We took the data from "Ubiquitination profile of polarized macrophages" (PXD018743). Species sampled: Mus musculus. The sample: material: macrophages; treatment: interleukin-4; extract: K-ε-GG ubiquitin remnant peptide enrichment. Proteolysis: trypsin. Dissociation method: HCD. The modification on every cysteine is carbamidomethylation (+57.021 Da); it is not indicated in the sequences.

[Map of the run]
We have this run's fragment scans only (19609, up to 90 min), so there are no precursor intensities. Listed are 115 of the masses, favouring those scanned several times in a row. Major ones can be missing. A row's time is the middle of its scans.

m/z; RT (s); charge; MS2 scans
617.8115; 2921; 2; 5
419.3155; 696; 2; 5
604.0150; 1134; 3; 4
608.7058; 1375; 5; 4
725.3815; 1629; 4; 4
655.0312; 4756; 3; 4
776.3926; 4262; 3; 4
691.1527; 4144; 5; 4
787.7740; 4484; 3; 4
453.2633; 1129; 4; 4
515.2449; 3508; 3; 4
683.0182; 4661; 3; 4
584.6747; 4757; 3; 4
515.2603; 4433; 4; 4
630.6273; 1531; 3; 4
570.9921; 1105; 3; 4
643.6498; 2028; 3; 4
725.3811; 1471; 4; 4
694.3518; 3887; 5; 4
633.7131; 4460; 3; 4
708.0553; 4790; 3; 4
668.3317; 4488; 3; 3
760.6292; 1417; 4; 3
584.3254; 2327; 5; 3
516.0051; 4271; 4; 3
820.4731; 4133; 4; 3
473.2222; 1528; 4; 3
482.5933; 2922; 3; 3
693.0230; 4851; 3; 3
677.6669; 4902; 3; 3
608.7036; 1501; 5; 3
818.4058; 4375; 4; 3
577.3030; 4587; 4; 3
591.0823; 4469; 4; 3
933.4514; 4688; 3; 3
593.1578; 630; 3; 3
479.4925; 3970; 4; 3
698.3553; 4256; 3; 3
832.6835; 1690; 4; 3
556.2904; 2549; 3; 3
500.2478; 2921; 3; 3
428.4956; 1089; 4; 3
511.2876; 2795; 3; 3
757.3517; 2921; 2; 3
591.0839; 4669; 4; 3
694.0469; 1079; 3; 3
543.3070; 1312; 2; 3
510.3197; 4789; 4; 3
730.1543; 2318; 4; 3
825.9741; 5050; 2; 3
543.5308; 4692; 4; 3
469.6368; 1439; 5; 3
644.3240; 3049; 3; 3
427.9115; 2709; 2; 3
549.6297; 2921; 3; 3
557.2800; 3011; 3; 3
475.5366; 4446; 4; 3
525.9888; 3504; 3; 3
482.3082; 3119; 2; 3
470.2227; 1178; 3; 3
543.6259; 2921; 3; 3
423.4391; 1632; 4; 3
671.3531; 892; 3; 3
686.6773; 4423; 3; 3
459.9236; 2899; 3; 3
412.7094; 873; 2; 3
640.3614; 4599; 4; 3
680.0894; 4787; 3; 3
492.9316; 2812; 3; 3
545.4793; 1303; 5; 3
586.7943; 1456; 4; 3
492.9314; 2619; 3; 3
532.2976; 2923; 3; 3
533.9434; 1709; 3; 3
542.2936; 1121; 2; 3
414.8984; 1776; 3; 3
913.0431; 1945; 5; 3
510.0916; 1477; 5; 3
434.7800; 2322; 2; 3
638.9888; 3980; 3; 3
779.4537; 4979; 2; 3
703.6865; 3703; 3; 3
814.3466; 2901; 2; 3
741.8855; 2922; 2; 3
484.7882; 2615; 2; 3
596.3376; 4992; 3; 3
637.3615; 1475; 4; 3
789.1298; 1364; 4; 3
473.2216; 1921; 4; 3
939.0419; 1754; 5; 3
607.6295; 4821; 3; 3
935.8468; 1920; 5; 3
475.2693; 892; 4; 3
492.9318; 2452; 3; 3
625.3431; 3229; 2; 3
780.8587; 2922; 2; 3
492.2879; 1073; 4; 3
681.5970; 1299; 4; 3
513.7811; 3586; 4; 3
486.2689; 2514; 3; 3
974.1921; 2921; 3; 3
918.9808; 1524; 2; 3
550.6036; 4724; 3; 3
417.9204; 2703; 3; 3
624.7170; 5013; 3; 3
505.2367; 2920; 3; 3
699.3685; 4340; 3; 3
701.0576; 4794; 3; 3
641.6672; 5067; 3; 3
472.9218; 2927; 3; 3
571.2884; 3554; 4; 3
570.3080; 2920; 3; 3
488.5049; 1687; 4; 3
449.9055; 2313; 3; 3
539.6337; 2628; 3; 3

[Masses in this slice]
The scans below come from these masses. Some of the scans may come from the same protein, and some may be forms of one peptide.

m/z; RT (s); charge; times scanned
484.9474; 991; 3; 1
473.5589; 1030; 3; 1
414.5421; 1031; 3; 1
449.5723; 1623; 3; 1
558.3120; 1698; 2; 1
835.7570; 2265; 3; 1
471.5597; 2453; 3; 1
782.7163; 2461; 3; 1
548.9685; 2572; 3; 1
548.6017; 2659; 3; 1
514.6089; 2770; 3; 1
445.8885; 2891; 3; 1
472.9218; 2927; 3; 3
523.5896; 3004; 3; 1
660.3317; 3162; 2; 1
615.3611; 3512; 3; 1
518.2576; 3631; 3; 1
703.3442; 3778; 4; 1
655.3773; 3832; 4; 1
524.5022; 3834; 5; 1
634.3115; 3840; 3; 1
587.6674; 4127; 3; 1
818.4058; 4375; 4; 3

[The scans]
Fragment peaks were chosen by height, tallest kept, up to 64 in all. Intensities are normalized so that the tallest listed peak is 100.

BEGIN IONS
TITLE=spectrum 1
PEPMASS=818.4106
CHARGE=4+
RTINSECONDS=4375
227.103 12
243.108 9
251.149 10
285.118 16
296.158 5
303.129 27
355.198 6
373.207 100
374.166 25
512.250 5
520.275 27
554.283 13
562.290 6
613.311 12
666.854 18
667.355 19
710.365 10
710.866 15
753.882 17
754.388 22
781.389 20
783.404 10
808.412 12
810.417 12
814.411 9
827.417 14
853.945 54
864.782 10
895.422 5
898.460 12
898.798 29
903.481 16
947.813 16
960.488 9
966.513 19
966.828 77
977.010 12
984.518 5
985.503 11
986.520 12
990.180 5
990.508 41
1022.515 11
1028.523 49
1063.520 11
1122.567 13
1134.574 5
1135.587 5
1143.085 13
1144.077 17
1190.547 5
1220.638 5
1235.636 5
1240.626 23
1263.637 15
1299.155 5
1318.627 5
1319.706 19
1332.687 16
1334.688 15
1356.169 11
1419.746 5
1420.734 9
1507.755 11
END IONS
Peptide call: STNAGFTLGHGFQFVSLSSPLHNHTLFPEK
Reliability: 99%
From: Zinc finger protein 281 (Znf281, Q99LI5)
Peak labels: 227.103 (int(PE)); 243.108 (int(NAG)); 251.149 (int(LH)); 285.118 (b3-H2O+); 303.129 (b3+); 355.198 (y3-H2O+); 373.207 (y3+); 374.166 (b4+); 520.275 (y4+); 666.854 (y11++); 667.355 (y11++ isotope); 710.365 (y12++); 710.866 (y12++ isotope); 753.882 (y13++); 754.388 (y13++ isotope); 810.417 (y14++); 853.945 (y15++); 864.782 (y23+++); 898.460 (y24+++); 898.798 (y24+++ isotope); 903.481 (y16++); 966.513 (y26+++); 966.828 (b27+++); 977.010 (y17++); 985.503 (y8+); 990.180 (y27+++); 1122.567 (y9+); 1134.574 (b22-H2O++); 1143.085 (y20++); 1190.547 (b12+); 1235.636 (y10+); 1318.627 (b13+); 1332.687 (y11+); 1419.746 (y12+); 1420.734 (y25++)

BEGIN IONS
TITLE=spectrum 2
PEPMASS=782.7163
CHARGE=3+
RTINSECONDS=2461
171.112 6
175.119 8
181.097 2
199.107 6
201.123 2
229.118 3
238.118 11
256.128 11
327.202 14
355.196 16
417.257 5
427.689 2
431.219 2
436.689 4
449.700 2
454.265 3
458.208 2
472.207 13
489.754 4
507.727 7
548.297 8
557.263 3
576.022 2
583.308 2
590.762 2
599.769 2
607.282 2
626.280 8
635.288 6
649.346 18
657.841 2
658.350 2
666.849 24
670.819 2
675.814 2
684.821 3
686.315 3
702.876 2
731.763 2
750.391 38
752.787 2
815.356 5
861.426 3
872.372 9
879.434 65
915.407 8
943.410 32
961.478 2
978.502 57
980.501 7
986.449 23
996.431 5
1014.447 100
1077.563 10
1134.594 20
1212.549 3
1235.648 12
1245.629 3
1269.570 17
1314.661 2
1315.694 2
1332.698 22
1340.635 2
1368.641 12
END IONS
Peptide call: GVRDEEEGAAPTGVVETTMK(+114.04)R
Reliability: 99%
From: RIKEN cDNA 9930111J21 gene 1 (9930111J21Rik1, Q5SVP0)
Peak labels: 171.112 (int(PT-CO)); 175.119 (y1+); 181.097 (int(PT-H2O)); 199.107 (int(PT)); 201.123 (int(VE-CO)); 229.118 (int(VE)); 238.118 (int(PTG-H2O)); 256.128 (int(PTG)); 355.196 (int(PTGV)); 417.257 (y2+); 427.689 (b8-H2O++); 431.219 (y6-H2O++); 436.689 (b8++); 454.265 (int(PTGVV)); 472.207 (b9++); 489.754 (y7++); 507.727 (b10++); 548.297 (y3+); 557.263 (b5+); 583.308 (int(PTGVVE)); 626.280 (b13-H2O++); 635.288 (b13++); 649.346 (y4+); 657.841 (y11-H2O++); 666.849 (y11++); 675.814 (b14-H2O++); 684.821 (b14++); 686.315 (b6+); 750.391 (y5+); 815.356 (b7+); 861.426 (y6-H2O+); 872.372 (b8+); 879.434 (y6+); 943.410 (b9+); 961.478 (y7-NH3+); 978.502 (y7+); 986.449 (a10+); 996.431 (b10-H2O+); 1014.447 (b10+); 1077.563 (y8+); 1134.594 (y9+); 1212.549 (b12+); 1235.648 (y10+); 1269.570 (b13+); 1332.698 (y11+); 1340.635 (a14+); 1368.641 (b14+)

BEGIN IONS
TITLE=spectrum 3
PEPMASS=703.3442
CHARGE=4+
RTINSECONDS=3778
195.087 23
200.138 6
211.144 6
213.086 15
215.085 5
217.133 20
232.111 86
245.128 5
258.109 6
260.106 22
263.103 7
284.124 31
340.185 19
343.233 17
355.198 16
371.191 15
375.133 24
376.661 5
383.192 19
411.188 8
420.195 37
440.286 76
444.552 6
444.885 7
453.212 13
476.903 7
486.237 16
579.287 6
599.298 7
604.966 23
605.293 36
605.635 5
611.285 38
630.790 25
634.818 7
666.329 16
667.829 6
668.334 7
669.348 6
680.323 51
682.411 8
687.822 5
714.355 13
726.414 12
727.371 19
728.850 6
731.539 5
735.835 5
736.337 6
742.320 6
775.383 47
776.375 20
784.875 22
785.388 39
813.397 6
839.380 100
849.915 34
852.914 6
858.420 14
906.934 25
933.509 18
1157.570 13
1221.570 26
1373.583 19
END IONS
Peptide call: CVDFQTLK(+114.04)LQELPDAVPHGEM(+15.99)PR
Reliability: 90%
From: DNA replication licensing factor MCM5 (Mcm5, P49718)
Peak labels: 232.111 (a2+); 260.106 (b2+); 284.124 (int(PDA)); 340.185 (int(ELP)); 371.191 (int(LQE)); 375.133 (b3+); 383.192 (int(PDAV)); 411.188 (y7-H2O++); 420.195 (y7++); 579.287 (y11-CH4SO++); 611.285 (y11++); 667.829 (y12++); 668.334 (y12++ isotope); 742.320 (y6+); 775.383 (y7-CH4SO+); 839.380 (y7+); 852.914 (y15++); 1157.570 (y11-CH4SO+); 1221.570 (y11+)

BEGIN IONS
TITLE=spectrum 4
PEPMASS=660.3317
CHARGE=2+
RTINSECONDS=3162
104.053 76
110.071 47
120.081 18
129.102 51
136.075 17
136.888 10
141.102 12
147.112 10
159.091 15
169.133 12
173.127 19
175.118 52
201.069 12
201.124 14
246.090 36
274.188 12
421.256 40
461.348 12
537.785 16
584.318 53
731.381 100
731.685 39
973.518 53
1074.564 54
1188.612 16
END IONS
Peptide call: MNTK(+114.04)FYFVR
Reliability: 99%
From: RIKEN cDNA 9930111J21 gene 1 (9930111J21Rik1, Q5SVP0)
Peak labels: 104.053 (immonium M); 120.081 (immonium F); 136.075 (immonium Y); 175.118 (y1+); 246.090 (b2+); 274.188 (y2+); 421.256 (y3+); 537.785 (y7++); 584.318 (y4+); 731.381 (y5+); 973.518 (y6+); 1074.564 (y7+); 1188.612 (y8+)

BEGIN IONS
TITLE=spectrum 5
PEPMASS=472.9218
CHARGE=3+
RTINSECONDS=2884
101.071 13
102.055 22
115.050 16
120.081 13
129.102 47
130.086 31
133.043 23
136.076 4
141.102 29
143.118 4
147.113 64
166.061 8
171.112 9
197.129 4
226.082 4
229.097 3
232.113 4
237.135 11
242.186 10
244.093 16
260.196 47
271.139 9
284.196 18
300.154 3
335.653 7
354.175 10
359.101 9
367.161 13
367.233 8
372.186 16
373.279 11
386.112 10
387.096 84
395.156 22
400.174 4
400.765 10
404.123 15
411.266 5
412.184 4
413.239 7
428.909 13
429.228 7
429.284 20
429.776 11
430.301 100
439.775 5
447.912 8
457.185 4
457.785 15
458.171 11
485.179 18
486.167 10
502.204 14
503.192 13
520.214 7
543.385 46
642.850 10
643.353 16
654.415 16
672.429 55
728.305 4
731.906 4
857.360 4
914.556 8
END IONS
Peptide call: QDCVK(+114.04)EIGLLK
Reliability: 99%
From: Serine/threonine-protein kinase Nek6 (Nek6, Q9ES70)
Peak labels: 101.071 (a1+); 102.055 (immonium E); 129.102 (y1-H2O+); 130.086 (y1-NH3+); 133.043 (immonium C(cam)); 143.118 (int(IG-CO)); 147.113 (y1+); 171.112 (int(IG)); 226.082 (b2-H2O+); 242.186 (y2-H2O+); 244.093 (b2+); 260.196 (y2+); 284.196 (int(IGL)); 300.154 (int(EIG)); 354.175 (int(K(+114.04)E-H2O)); 372.186 (int(K(+114.04)E)); 373.279 (y3+); 386.112 (b3-H2O+); 387.096 (b3-NH3+); 404.123 (b3+); 413.239 (int(EIGL)); 430.301 (y4+); 457.785 (y7++); 485.179 (b4-H2O+); 486.167 (b4-NH3+); 503.192 (b4+); 543.385 (y5+); 654.415 (y6-H2O+); 672.429 (y6+); 728.305 (b5-NH3+); 914.556 (y7+)

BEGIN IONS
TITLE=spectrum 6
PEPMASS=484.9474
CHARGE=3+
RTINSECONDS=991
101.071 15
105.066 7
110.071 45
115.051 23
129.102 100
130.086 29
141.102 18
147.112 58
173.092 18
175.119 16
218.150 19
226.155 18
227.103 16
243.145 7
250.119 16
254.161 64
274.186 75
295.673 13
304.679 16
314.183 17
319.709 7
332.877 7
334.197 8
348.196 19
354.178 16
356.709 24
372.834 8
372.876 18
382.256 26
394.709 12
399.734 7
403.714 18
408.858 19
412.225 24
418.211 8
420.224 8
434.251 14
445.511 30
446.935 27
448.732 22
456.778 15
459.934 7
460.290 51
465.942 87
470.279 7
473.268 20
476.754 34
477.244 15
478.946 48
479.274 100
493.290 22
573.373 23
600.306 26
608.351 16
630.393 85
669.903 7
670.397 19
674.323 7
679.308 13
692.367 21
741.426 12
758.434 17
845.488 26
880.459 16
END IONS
Peptide call: RPKPESQGIK(+114.04)AK
Reliability: 99%
From: Zinc finger protein 281 (Znf281, Q99LI5)
Peak labels: 101.071 (immonium Q); 129.102 (y1-H2O+); 130.086 (y1-NH3+); 147.112 (y1+); 218.150 (y2+); 226.155 (int(PK)); 227.103 (int(PE)); 254.161 (b2+); 295.673 (b5-H2O++); 304.679 (b5++); 314.183 (int(K(+114.04)A)); 348.196 (b6++); 382.256 (b3+); 403.714 (b7-NH3++); 412.225 (b7++); 460.290 (y3+); 478.946 (precursor-H2O+++); 479.274 (precursor-NH3+++); 573.373 (y4+); 608.351 (b5+); 630.393 (y5+); 741.426 (y6-NH3+); 845.488 (y7+); 880.459 (b8+)

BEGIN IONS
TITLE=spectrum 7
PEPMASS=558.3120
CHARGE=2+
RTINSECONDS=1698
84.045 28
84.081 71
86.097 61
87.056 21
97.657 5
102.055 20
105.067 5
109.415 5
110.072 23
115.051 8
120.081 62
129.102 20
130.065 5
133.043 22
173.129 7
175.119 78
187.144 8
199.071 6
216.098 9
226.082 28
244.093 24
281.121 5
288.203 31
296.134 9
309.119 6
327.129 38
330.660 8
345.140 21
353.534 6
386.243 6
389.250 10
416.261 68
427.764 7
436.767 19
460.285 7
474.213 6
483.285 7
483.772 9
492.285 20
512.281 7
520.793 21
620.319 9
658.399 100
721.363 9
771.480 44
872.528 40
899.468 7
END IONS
Peptide call: ENTLK(+114.04)QIR
Reliability: 99%
From: RIKEN cDNA 9930111J21 gene 1 (9930111J21Rik1, Q5SVP0)
Peak labels: 84.045 (immonium E-H2O); 86.097 (immonium L/I); 87.056 (immonium N); 102.055 (a1+); 175.119 (y1+); 216.098 (a2+); 226.082 (b2-H2O+); 244.093 (b2+); 288.203 (y2+); 327.129 (b3-H2O+); 345.140 (b3+); 386.243 (y5++); 416.261 (y3+); 427.764 (y6-H2O++); 436.767 (y6++); 658.399 (y4+); 771.480 (y5+); 872.528 (y6+)

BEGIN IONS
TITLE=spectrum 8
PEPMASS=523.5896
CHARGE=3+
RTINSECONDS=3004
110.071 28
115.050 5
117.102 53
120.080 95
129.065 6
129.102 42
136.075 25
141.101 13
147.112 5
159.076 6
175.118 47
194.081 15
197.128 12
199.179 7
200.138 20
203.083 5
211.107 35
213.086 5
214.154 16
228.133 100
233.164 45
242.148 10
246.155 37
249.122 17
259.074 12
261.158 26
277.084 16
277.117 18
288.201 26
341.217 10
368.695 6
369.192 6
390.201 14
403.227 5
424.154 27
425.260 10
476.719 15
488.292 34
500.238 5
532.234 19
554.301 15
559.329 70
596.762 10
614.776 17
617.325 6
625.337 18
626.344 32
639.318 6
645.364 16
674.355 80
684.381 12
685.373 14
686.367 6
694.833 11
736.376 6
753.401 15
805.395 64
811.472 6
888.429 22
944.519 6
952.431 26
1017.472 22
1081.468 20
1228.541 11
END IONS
Peptide call: VQIFEM(+15.99)MDAK(+114.04)AR
Reliability: 95%
From: Serine/threonine-protein kinase Nek6 (Nek6, Q9ES70)
Peak labels: 120.080 (immonium F); 175.118 (y1+); 200.138 (a2+); 211.107 (b2-NH3+); 214.154 (int(QI-CO)); 228.133 (b2+); 233.164 (int(IF-CO)); 242.148 (int(QI)); 246.155 (y2+); 249.122 (int(FE-CO)); 259.074 (int(EM(+15.99)-H2O)); 261.158 (int(IF)); 277.084 (int(EM(+15.99))); 277.117 (int(FE)); 341.217 (b3+); 390.201 (int(IFE)); 424.154 (int(FEM(+15.99))); 476.719 (y7++); 532.234 (y8-H2O++); 559.329 (y4+); 614.776 (y9++); 617.325 (b5+); 674.355 (y5+); 805.395 (y6+); 888.429 (y7-CH4SO+); 952.431 (y7+); 1017.472 (y8-CH4SO+); 1081.468 (b9+); 1228.541 (y9+)

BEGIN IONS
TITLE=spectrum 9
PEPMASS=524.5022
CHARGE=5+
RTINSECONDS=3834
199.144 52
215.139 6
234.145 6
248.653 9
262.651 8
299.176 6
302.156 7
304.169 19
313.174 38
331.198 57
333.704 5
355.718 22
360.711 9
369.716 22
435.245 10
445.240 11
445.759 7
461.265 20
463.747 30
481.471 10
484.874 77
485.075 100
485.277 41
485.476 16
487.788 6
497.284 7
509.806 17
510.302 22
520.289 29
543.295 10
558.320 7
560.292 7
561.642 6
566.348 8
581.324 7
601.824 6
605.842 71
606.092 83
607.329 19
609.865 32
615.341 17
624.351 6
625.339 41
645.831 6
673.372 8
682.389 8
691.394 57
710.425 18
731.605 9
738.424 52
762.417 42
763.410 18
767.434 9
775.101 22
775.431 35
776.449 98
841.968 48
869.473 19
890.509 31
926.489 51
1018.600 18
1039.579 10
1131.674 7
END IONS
Peptide call: VVPGNRVTIMGIYSIKKFGLNPSK
Reliability: 99%
From: DNA replication licensing factor MCM5 (Mcm5, P49718)
Peak labels: 199.144 (b2+); 234.145 (y2+); 302.156 (int(IMG)); 331.198 (y3+); 445.240 (y4+); 445.759 (y8++); 461.265 (y12+++); 484.874 (y22^5); 485.075 (y22^5 isotope); 485.277 (y22^5 2nd isotope); 485.476 (y22^5 3rd isotope); 509.806 (y9++); 558.320 (y5+); 561.642 (y15+++); 566.348 (y10++); 609.865 (y11++); 615.341 (y6+); 625.339 (int(PGNRVT)); 682.389 (y12-H2O++); 691.394 (y12++); 762.417 (y7+); 767.434 (y14-H2O++); 775.101 (y21+++); 775.431 (y21+++ isotope); 776.449 (y14++); 841.968 (y15++); 890.509 (y8+); 1018.600 (y9+); 1131.674 (y10+)

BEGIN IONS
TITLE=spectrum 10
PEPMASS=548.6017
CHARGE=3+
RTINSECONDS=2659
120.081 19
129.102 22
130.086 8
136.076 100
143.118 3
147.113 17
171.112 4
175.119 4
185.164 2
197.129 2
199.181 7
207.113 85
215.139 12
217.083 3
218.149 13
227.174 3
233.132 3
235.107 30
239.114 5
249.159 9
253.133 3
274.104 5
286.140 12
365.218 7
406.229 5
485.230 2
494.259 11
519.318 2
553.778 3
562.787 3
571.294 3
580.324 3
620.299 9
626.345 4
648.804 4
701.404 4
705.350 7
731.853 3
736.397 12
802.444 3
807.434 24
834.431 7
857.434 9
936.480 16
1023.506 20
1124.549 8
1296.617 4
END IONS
Peptide call: AYLGDTSEAK(+114.04)EFAK
Reliability: 99%
From: GRB10-interacting GYF protein 2 (Gigyf2, Q6Y7W8)
Peak labels: 120.081 (immonium F); 129.102 (y1-H2O+); 130.086 (y1-NH3+); 136.076 (immonium Y); 143.118 (int(LG-CO)); 147.113 (y1+); 171.112 (int(LG)); 207.113 (a2+); 217.083 (int(DT)); 218.149 (y2+); 235.107 (b2+); 274.104 (int(GDT)); 286.140 (int(LGD)); 365.218 (y3+); 494.259 (y4+); 553.778 (y9-H2O++); 562.787 (y9++); 620.299 (y10++); 648.804 (y11++); 705.350 (y12++); 736.397 (y5+); 807.434 (y6+); 936.480 (y7+); 1023.506 (y8+); 1124.549 (y9+); 1296.617 (y11+)

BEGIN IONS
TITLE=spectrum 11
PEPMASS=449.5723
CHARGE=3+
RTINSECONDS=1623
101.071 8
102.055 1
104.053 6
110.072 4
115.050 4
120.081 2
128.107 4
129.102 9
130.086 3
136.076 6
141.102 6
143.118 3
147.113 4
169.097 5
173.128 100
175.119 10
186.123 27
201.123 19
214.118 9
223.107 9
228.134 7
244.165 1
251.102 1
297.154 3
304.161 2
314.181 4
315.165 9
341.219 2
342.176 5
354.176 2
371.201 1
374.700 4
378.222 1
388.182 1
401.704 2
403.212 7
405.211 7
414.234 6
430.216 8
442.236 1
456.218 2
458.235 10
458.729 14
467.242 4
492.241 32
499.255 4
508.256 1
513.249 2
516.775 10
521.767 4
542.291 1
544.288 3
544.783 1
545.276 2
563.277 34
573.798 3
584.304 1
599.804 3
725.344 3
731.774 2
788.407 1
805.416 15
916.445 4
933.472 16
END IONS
Peptide call: SLNVQK(+114.04)ASTER
Reliability: 99%
From: Beta-sarcoglycan (Sgcb, P82349)
Peak labels: 101.071 (immonium Q); 102.055 (immonium E); 173.128 (a2+); 175.119 (y1+); 186.123 (int(NV-CO)); 201.123 (b2+); 214.118 (int(NV)); 228.134 (int(LN)); 297.154 (b3-H2O+); 304.161 (y2+); 314.181 (int(K(+114.04)A)); 315.165 (b3+); 342.176 (int(NVQ)); 371.201 (int(QK(+114.04))); 388.182 (y3-NH3+); 403.212 (y6++); 405.211 (y3+); 414.234 (b4+); 458.235 (y7-H2O++); 458.729 (y7-NH3++); 467.242 (y7++); 492.241 (y4+); 508.256 (y8-NH3++); 516.775 (y8++); 542.291 (b5+); 563.277 (y5+); 573.798 (y9++); 805.416 (y6+); 916.445 (y7-NH3+); 933.472 (y7+)

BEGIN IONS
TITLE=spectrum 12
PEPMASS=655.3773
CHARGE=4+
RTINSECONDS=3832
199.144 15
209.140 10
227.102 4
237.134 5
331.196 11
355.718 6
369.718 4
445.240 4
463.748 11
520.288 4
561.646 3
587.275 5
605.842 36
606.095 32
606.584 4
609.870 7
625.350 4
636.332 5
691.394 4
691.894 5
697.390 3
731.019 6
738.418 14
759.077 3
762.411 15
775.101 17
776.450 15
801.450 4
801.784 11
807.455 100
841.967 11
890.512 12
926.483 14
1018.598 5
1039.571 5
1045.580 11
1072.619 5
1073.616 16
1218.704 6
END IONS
The same neutral mass as scan 9, at another charge and at about the same time. Recurring here: scan 9's y8+, y9+, y11++, y12++, y14++, y15++, y15+++ and y21+++.
Peptide call: VVPGNRVTIMGIYSIKKFGLNPSK
Reliability: 90%
From: DNA replication licensing factor MCM5 (Mcm5, P49718)
Peak labels: 199.144 (b2+); 331.196 (y3+); 445.240 (y4+); 561.646 (y15+++); 605.842 (y22++++); 606.095 (y22++++ isotope); 609.870 (y11++); 691.394 (y12++); 691.894 (y12++ isotope); 762.411 (y7+); 775.101 (y21+++); 776.450 (y14++); 807.455 (y22+++); 841.967 (y15++); 890.512 (y8+); 1018.598 (y9+); 1218.704 (y11+)

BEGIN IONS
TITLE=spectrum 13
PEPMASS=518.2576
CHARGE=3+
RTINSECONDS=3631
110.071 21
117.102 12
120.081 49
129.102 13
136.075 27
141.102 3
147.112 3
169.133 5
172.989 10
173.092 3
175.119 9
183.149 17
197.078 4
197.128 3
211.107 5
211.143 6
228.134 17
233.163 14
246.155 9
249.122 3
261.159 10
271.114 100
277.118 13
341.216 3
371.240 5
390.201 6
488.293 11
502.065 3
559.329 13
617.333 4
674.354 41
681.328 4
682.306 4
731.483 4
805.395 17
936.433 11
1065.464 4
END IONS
Against scan 8, this peptide measures about 16.00 Da lighter. Recurring here: that scan's b2+, b3+, b5+, y1+, y2+, y4+, y5+ and y6+. Moved by the same mass: scan 8's b9+ to 1065.464, y7+ to 936.433.
Peptide call: VQIFEMMDAK(+114.04)AR
Reliability: 99%
From: Serine/threonine-protein kinase Nek6 (Nek6, Q9ES70)
Peak labels: 120.081 (immonium F); 175.119 (y1+); 211.107 (b2-NH3+); 228.134 (b2+); 233.163 (int(IF-CO)); 246.155 (y2+); 249.122 (int(FE-CO)); 261.159 (int(IF)); 277.118 (int(FE)); 341.216 (b3+); 390.201 (int(IFE)); 559.329 (y4+); 617.333 (b5+); 674.354 (y5+); 805.395 (y6+); 936.433 (y7+); 1065.464 (b9+)

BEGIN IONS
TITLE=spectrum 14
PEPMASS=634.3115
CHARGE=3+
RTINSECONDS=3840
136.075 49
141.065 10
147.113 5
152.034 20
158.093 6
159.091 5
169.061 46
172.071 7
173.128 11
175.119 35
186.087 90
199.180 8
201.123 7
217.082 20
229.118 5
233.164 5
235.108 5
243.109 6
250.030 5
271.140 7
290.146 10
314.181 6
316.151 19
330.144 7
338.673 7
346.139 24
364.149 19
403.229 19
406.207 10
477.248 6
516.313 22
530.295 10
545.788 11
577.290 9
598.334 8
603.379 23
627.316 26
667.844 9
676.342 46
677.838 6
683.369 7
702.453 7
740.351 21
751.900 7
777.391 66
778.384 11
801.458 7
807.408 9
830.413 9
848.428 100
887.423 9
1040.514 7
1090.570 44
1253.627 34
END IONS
Peptide call: GQFSEVYK(+114.04)ATCLLDR
Reliability: 99%
From: Serine/threonine-protein kinase Nek6 (Nek6, Q9ES70)
Peak labels: 136.075 (immonium Y); 158.093 (a2+); 169.061 (b2-NH3+); 175.119 (y1+); 186.087 (b2+); 201.123 (int(EV-CO)); 217.082 (int(SE)); 229.118 (int(EV)); 235.108 (int(FS)); 290.146 (y2+); 314.181 (int(K(+114.04)A)); 316.151 (int(SEV)); 338.673 (y5++); 346.139 (int(FSE-H2O)); 364.149 (int(FSE)); 403.229 (y3+); 406.207 (int(YK(+114.04))); 477.248 (int(YK(+114.04)A)); 516.313 (y4+); 545.788 (y8++); 627.316 (y9++); 667.844 (y10-H2O++); 676.342 (y5+); 777.391 (y6+); 830.413 (y7-H2O+); 848.428 (y7+); 1090.570 (y8+); 1253.627 (y9+)

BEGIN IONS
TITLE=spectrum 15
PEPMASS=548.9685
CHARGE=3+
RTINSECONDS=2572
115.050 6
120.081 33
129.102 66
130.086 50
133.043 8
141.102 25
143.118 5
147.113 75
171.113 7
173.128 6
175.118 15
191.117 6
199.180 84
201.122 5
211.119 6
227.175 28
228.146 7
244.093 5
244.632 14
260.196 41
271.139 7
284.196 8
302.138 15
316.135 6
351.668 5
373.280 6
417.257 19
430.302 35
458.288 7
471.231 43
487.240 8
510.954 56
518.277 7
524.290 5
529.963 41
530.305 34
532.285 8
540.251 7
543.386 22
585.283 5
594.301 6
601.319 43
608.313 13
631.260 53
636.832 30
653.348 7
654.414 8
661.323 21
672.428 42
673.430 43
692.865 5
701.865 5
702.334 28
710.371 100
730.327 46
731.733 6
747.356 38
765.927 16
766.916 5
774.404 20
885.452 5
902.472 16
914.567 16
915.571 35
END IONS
Peptide call: ARQDCVK(+114.04)EIGLLK at M+1
Reliability: 99%
From: Serine/threonine-protein kinase Nek6 (Nek6, Q9ES70)
Peak labels: 129.102 (y1-H2O+); 130.086 (y1-NH3+); 133.043 (immonium C(cam)); 147.113 (y1+); 211.119 (b2-NH3+); 228.146 (b2+); 260.196 (y2+); 284.196 (int(IGL)); 316.135 (b5++); 373.280 (y3+); 430.302 (y4+); 471.231 (b4+); 543.386 (y5+); 631.260 (b5+); 654.414 (y6-H2O+); 672.428 (y6+); 673.430 (y6+ isotope); 702.334 (a6+); 730.327 (b6+); 914.567 (y7+); 915.571 (y7+ isotope)

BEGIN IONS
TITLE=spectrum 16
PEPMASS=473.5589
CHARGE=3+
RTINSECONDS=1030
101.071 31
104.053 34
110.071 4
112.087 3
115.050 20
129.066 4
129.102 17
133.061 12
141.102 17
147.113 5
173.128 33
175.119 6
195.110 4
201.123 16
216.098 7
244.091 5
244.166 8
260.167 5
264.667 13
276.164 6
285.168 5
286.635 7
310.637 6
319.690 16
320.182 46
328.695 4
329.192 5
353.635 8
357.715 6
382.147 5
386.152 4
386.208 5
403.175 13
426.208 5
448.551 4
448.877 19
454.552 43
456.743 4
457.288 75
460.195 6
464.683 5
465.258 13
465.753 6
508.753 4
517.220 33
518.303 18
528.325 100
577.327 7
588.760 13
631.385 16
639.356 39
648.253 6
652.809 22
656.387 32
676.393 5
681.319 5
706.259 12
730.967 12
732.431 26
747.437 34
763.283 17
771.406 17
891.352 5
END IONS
Peptide call: K(+114.04)CNMDQAGRPK
Reliability: 99%
From: DNA replication licensing factor MCM5 (Mcm5, P49718)
Peak labels: 101.071 (immonium Q); 104.053 (immonium M); 112.087 (immonium R-NH3); 129.066 (int(AG)); 129.102 (y1-H2O+); 147.113 (y1+); 216.098 (int(DQ-CO)); 244.091 (int(DQ)); 244.166 (y2+); 264.667 (y5++); 285.168 (int(AGR)); 320.182 (y6-NH3++); 328.695 (y6++); 382.147 (b5++); 386.152 (b2-NH3+); 386.208 (y7++); 403.175 (b2+); 457.288 (y4+); 508.753 (y9++); 517.220 (b3+); 528.325 (y5+); 588.760 (y10++); 639.356 (y6-NH3+); 648.253 (b4+); 656.387 (y6+); 763.283 (b5+); 771.406 (y7+); 891.352 (b6+)

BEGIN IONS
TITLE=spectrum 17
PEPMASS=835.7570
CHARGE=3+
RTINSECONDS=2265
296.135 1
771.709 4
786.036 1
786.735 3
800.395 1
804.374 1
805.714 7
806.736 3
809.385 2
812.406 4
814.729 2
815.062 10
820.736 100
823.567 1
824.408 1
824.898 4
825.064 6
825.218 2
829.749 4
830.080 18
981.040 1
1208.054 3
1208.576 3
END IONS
Peptide call: not identified

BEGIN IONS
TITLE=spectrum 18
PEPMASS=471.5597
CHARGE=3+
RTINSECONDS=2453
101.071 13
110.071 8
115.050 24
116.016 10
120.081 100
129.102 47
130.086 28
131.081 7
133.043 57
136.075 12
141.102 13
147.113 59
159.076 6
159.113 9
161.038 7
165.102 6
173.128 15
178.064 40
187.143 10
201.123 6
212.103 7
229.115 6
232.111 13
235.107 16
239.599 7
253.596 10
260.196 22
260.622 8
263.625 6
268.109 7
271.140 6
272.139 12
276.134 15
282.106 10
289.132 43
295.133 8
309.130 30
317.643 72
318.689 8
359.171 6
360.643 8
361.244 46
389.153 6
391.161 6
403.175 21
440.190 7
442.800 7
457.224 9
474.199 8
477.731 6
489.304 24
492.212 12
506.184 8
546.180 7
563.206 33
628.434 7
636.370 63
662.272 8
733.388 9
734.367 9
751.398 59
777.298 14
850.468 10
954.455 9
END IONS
Peptide call: CK(+114.04)CVDFQTLK
Reliability: 99%
From: DNA replication licensing factor MCM5 (Mcm5, P49718)
Peak labels: 101.071 (immonium Q); 120.081 (immonium F); 129.102 (y1-H2O+); 130.086 (y1-NH3+); 133.043 (a1+); 147.113 (y1+); 260.196 (y2+); 276.134 (int(FQ)); 282.106 (b3++); 318.689 (y5++); 361.244 (y3+); 389.153 (b5++); 391.161 (int(DFQ)); 403.175 (b2+); 489.304 (y4+); 492.212 (int(DFQT)); 546.180 (b3-NH3+); 563.206 (b3+); 636.370 (y5+); 662.272 (b4+); 733.388 (y6-H2O+); 734.367 (y6-NH3+); 751.398 (y6+); 777.298 (b5+); 850.468 (y7+)

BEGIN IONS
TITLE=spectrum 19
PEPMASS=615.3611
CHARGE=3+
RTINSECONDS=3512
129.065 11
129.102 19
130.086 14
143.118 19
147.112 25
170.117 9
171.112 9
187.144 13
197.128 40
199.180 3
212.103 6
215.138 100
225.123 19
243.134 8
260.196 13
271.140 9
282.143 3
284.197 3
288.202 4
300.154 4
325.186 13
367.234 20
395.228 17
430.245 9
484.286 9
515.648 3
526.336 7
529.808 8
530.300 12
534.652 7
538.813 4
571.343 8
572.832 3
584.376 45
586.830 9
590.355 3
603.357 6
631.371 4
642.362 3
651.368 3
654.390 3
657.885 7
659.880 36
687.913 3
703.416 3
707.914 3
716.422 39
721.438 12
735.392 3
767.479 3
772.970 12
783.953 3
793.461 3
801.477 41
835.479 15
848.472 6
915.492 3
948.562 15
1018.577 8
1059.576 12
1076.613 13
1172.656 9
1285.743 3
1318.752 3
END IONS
Peptide call: EIGLLK(+114.04)QLNHPNIIK
Reliability: 99%
From: Serine/threonine-protein kinase Nek6 (Nek6, Q9ES70)
Peak labels: 129.102 (y1-H2O+); 130.086 (y1-NH3+); 143.118 (int(IG-CO)); 147.112 (y1+); 171.112 (int(IG)); 187.144 (y3++); 212.103 (int(PN)); 215.138 (a2+); 225.123 (b2-H2O+); 243.134 (b2+); 260.196 (y2+); 282.143 (b3-H2O+); 284.197 (int(IGL)); 300.154 (b3+); 325.186 (int(PNI)); 395.228 (b4-H2O+); 484.286 (int(LK(+114.04)Q)); 515.648 (y12+++); 526.336 (int(GLLK(+114.04))); 530.300 (y9-NH3++); 534.652 (y13+++); 538.813 (y9++); 584.376 (y5+); 651.368 (y10-NH3++); 659.880 (y10++); 707.914 (y11-NH3++); 716.422 (y11++); 721.438 (y6+); 772.970 (y12++); 801.477 (y13++); 835.479 (y7+); 948.562 (y8+); 1076.613 (y9+); 1318.752 (y10+)

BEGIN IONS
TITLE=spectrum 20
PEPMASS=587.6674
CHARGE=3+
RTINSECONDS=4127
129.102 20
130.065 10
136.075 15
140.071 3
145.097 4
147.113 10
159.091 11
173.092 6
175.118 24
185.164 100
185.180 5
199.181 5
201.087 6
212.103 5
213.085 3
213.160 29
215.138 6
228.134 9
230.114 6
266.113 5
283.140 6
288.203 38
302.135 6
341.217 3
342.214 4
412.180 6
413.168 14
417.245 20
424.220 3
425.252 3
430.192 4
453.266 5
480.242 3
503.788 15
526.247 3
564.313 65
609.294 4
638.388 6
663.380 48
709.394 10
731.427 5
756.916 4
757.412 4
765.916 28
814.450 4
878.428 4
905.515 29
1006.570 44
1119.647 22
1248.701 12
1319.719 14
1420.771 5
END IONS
Peptide call: LVQTAELTK(+114.04)VFEIR
Reliability: 99%
From: Glia maturation factor beta (Gmfb, Q9CQI3) (or a close relative)
Peak labels: 145.097 (int(TA-CO)); 173.092 (int(TA)); 175.118 (y1+); 185.164 (a2+); 201.087 (int(AE)); 212.103 (int(QT-H2O)); 213.160 (b2+); 215.138 (int(LT)); 228.134 (int(VQ)); 230.114 (int(QT)); 288.203 (y2+); 302.135 (int(TAE)); 341.217 (b3+); 342.214 (int(K(+114.04)V)); 417.245 (y3+); 430.192 (int(QTAE)); 453.266 (y6++); 503.788 (y7++); 564.313 (y4+); 663.380 (y5+); 765.916 (y12-H2O++); 905.515 (y6+); 1006.570 (y7+); 1119.647 (y8+); 1248.701 (y9+); 1319.719 (y10+); 1420.771 (y11+)

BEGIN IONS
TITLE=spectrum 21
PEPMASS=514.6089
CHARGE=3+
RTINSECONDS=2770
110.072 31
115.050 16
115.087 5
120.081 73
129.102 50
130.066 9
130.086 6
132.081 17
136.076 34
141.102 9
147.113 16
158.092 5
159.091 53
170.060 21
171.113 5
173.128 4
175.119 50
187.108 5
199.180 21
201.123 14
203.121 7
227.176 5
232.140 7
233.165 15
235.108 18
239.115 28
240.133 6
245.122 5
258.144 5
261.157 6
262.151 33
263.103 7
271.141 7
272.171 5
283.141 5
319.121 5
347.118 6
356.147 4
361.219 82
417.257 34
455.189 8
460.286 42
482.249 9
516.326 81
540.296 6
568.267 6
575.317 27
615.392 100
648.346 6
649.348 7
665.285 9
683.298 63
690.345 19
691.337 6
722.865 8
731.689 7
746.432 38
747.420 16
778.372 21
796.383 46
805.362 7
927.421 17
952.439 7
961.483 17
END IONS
Peptide call: THTDLDLMVVK(+114.04)R
Reliability: 99%
From: RIKEN cDNA 9930111J21 gene 1 (9930111J21Rik1, Q5SVP0)
Peak labels: 110.072 (immonium H); 158.092 (y1-NH3+); 175.119 (y1+); 239.115 (b2+); 417.257 (y2+); 455.189 (b4+); 516.326 (y3+); 568.267 (b5+); 615.392 (y4+); 665.285 (b6-H2O+); 683.298 (b6+); 746.432 (y5+); 778.372 (b7-H2O+); 796.383 (b7+); 927.421 (b8+)

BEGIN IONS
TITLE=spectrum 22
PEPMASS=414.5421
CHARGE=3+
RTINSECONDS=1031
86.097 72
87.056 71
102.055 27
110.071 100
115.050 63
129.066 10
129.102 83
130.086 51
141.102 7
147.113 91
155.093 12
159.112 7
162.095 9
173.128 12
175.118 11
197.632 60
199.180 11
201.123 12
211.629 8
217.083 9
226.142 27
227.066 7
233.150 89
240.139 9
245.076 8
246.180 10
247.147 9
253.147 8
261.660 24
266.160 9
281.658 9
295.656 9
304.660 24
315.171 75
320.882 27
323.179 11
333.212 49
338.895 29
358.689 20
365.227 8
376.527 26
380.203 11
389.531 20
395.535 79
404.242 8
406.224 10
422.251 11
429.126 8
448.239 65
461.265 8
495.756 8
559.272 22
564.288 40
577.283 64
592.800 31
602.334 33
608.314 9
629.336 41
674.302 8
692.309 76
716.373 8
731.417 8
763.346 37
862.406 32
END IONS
Peptide call: HK(+114.04)VADEDSVK
Reliability: 99%
From: Terminal nucleotidyltransferase 4B (Tent4b, Q68ED3)
Peak labels: 102.055 (immonium E); 110.071 (immonium H); 129.102 (y1-H2O+); 130.086 (y1-NH3+); 147.113 (y1+); 240.139 (b3++); 246.180 (y2+); 333.212 (y3+); 380.203 (b2+); 448.239 (y4+); 461.265 (b3-H2O+); 559.272 (y5-H2O+); 577.283 (y5+); 674.302 (y6-H2O+); 692.309 (y6+); 763.346 (y7+); 862.406 (y8+)

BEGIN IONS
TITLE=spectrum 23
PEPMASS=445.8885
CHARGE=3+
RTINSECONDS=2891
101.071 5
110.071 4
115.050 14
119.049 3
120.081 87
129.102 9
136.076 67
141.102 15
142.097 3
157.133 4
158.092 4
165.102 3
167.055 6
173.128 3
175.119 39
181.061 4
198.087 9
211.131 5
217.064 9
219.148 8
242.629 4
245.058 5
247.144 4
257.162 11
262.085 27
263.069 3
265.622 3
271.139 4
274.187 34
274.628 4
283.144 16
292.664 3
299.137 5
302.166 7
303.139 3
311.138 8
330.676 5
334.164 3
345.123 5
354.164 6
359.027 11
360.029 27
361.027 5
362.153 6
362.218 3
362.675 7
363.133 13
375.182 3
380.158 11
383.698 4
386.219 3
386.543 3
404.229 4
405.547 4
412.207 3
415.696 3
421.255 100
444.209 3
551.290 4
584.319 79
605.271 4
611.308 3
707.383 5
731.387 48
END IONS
Relative to scan 4, the neutral mass is about 15.99 Da heavier. Recurring here: scan 4's y1+, y2+, y3+, y4+ and y5+. Shifted by that mass: that scan's b2+ to 262.085.
Peptide call: M(+15.99)NTK(+114.04)FYFVR
Reliability: 99%
From: RIKEN cDNA 9930111J21 gene 1 (9930111J21Rik1, Q5SVP0)
Peak labels: 120.081 (immonium F); 136.076 (immonium Y); 158.092 (y1-NH3+); 175.119 (y1+); 198.087 (b2-CH4SO+); 211.131 (y3++); 219.148 (int(FV-CO)); 245.058 (b2-NH3+); 247.144 (int(FV)); 257.162 (y2-NH3+); 262.085 (b2+); 274.187 (y2+); 283.144 (int(FY-CO)); 292.664 (y4++); 299.137 (b3-CH4SO+); 303.139 (b4++); 311.138 (int(FY)); 345.123 (b3-H2O+); 363.133 (b3+); 404.229 (y3-NH3+); 421.255 (y3+); 584.319 (y4+); 605.271 (b4+); 731.387 (y5+)

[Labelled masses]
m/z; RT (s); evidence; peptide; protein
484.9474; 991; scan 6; RPKPESQGIK(+114.04)AK; Znf281
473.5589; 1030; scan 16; K(+114.04)CNMDQAGRPK; Mcm5
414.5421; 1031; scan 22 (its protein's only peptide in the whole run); HK(+114.04)VADEDSVK; Tent4b (rests on one peptide)
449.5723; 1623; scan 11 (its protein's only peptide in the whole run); SLNVQK(+114.04)ASTER; Sgcb (rests on one peptide)
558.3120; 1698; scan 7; ENTLK(+114.04)QIR; RIKEN cDNA 9930111J21 gene 1 (Q5SVP0)
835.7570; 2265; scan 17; no label; -
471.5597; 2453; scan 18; CK(+114.04)CVDFQTLK; Mcm5
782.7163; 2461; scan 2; GVRDEEEGAAPTGVVETTMK(+114.04)R; RIKEN cDNA 9930111J21 gene 1 (Q5SVP0)
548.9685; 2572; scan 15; ARQDCVK(+114.04)EIGLLK at M+1; Nek6
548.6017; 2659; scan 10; AYLGDTSEAK(+114.04)EFAK; Gigyf2
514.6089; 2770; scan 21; THTDLDLMVVK(+114.04)R; RIKEN cDNA 9930111J21 gene 1 (Q5SVP0)
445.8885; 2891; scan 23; M(+15.99)NTK(+114.04)FYFVR; RIKEN cDNA 9930111J21 gene 1 (Q5SVP0)
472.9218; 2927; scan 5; QDCVK(+114.04)EIGLLK; Nek6
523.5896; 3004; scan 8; VQIFEM(+15.99)MDAK(+114.04)AR; Nek6
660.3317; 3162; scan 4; MNTK(+114.04)FYFVR; RIKEN cDNA 9930111J21 gene 1 (Q5SVP0)
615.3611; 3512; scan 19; EIGLLK(+114.04)QLNHPNIIK; Nek6
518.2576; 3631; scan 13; VQIFEMMDAK(+114.04)AR; Nek6
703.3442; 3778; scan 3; CVDFQTLK(+114.04)LQELPDAVPHGEM(+15.99)PR; Mcm5
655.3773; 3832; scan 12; VVPGNRVTIMGIYSIKKFGLNPSK; Mcm5
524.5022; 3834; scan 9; VVPGNRVTIMGIYSIKKFGLNPSK; Mcm5
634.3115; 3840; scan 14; GQFSEVYK(+114.04)ATCLLDR; Nek6
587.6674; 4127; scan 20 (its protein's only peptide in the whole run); LVQTAELTK(+114.04)VFEIR; Gmfb (or a close relative) (rests on one peptide)
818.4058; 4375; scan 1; STNAGFTLGHGFQFVSLSSPLHNHTLFPEK; Znf281

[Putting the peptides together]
- Scans 1 and 6: 2 peptides of Zinc finger protein 281 (Znf281, Q99LI5). These scans cover residues 221-232 and 676-705 of its 893 residues.
- Scans 2, 4, 7, 21 and 23: 4 peptides of RIKEN cDNA 9930111J21 gene 1 (9930111J21Rik1, Q5SVP0). These scans cover residues 185-196, 205-212, 503-523 and 586-594 of its 844 residues.
- Scans 3, 9, 12, 16 and 18: 4 peptides of DNA replication licensing factor MCM5 (Mcm5, P49718). These scans cover residues 196-206, 219-243 and 257-280 of its 734 residues.
- Scans 5, 8, 13, 14, 15 and 19: 5 peptides of Serine/threonine-protein kinase Nek6 (Nek6, Q9ES70). These scans cover residues 54-68 and 76-107 of its 313 residues.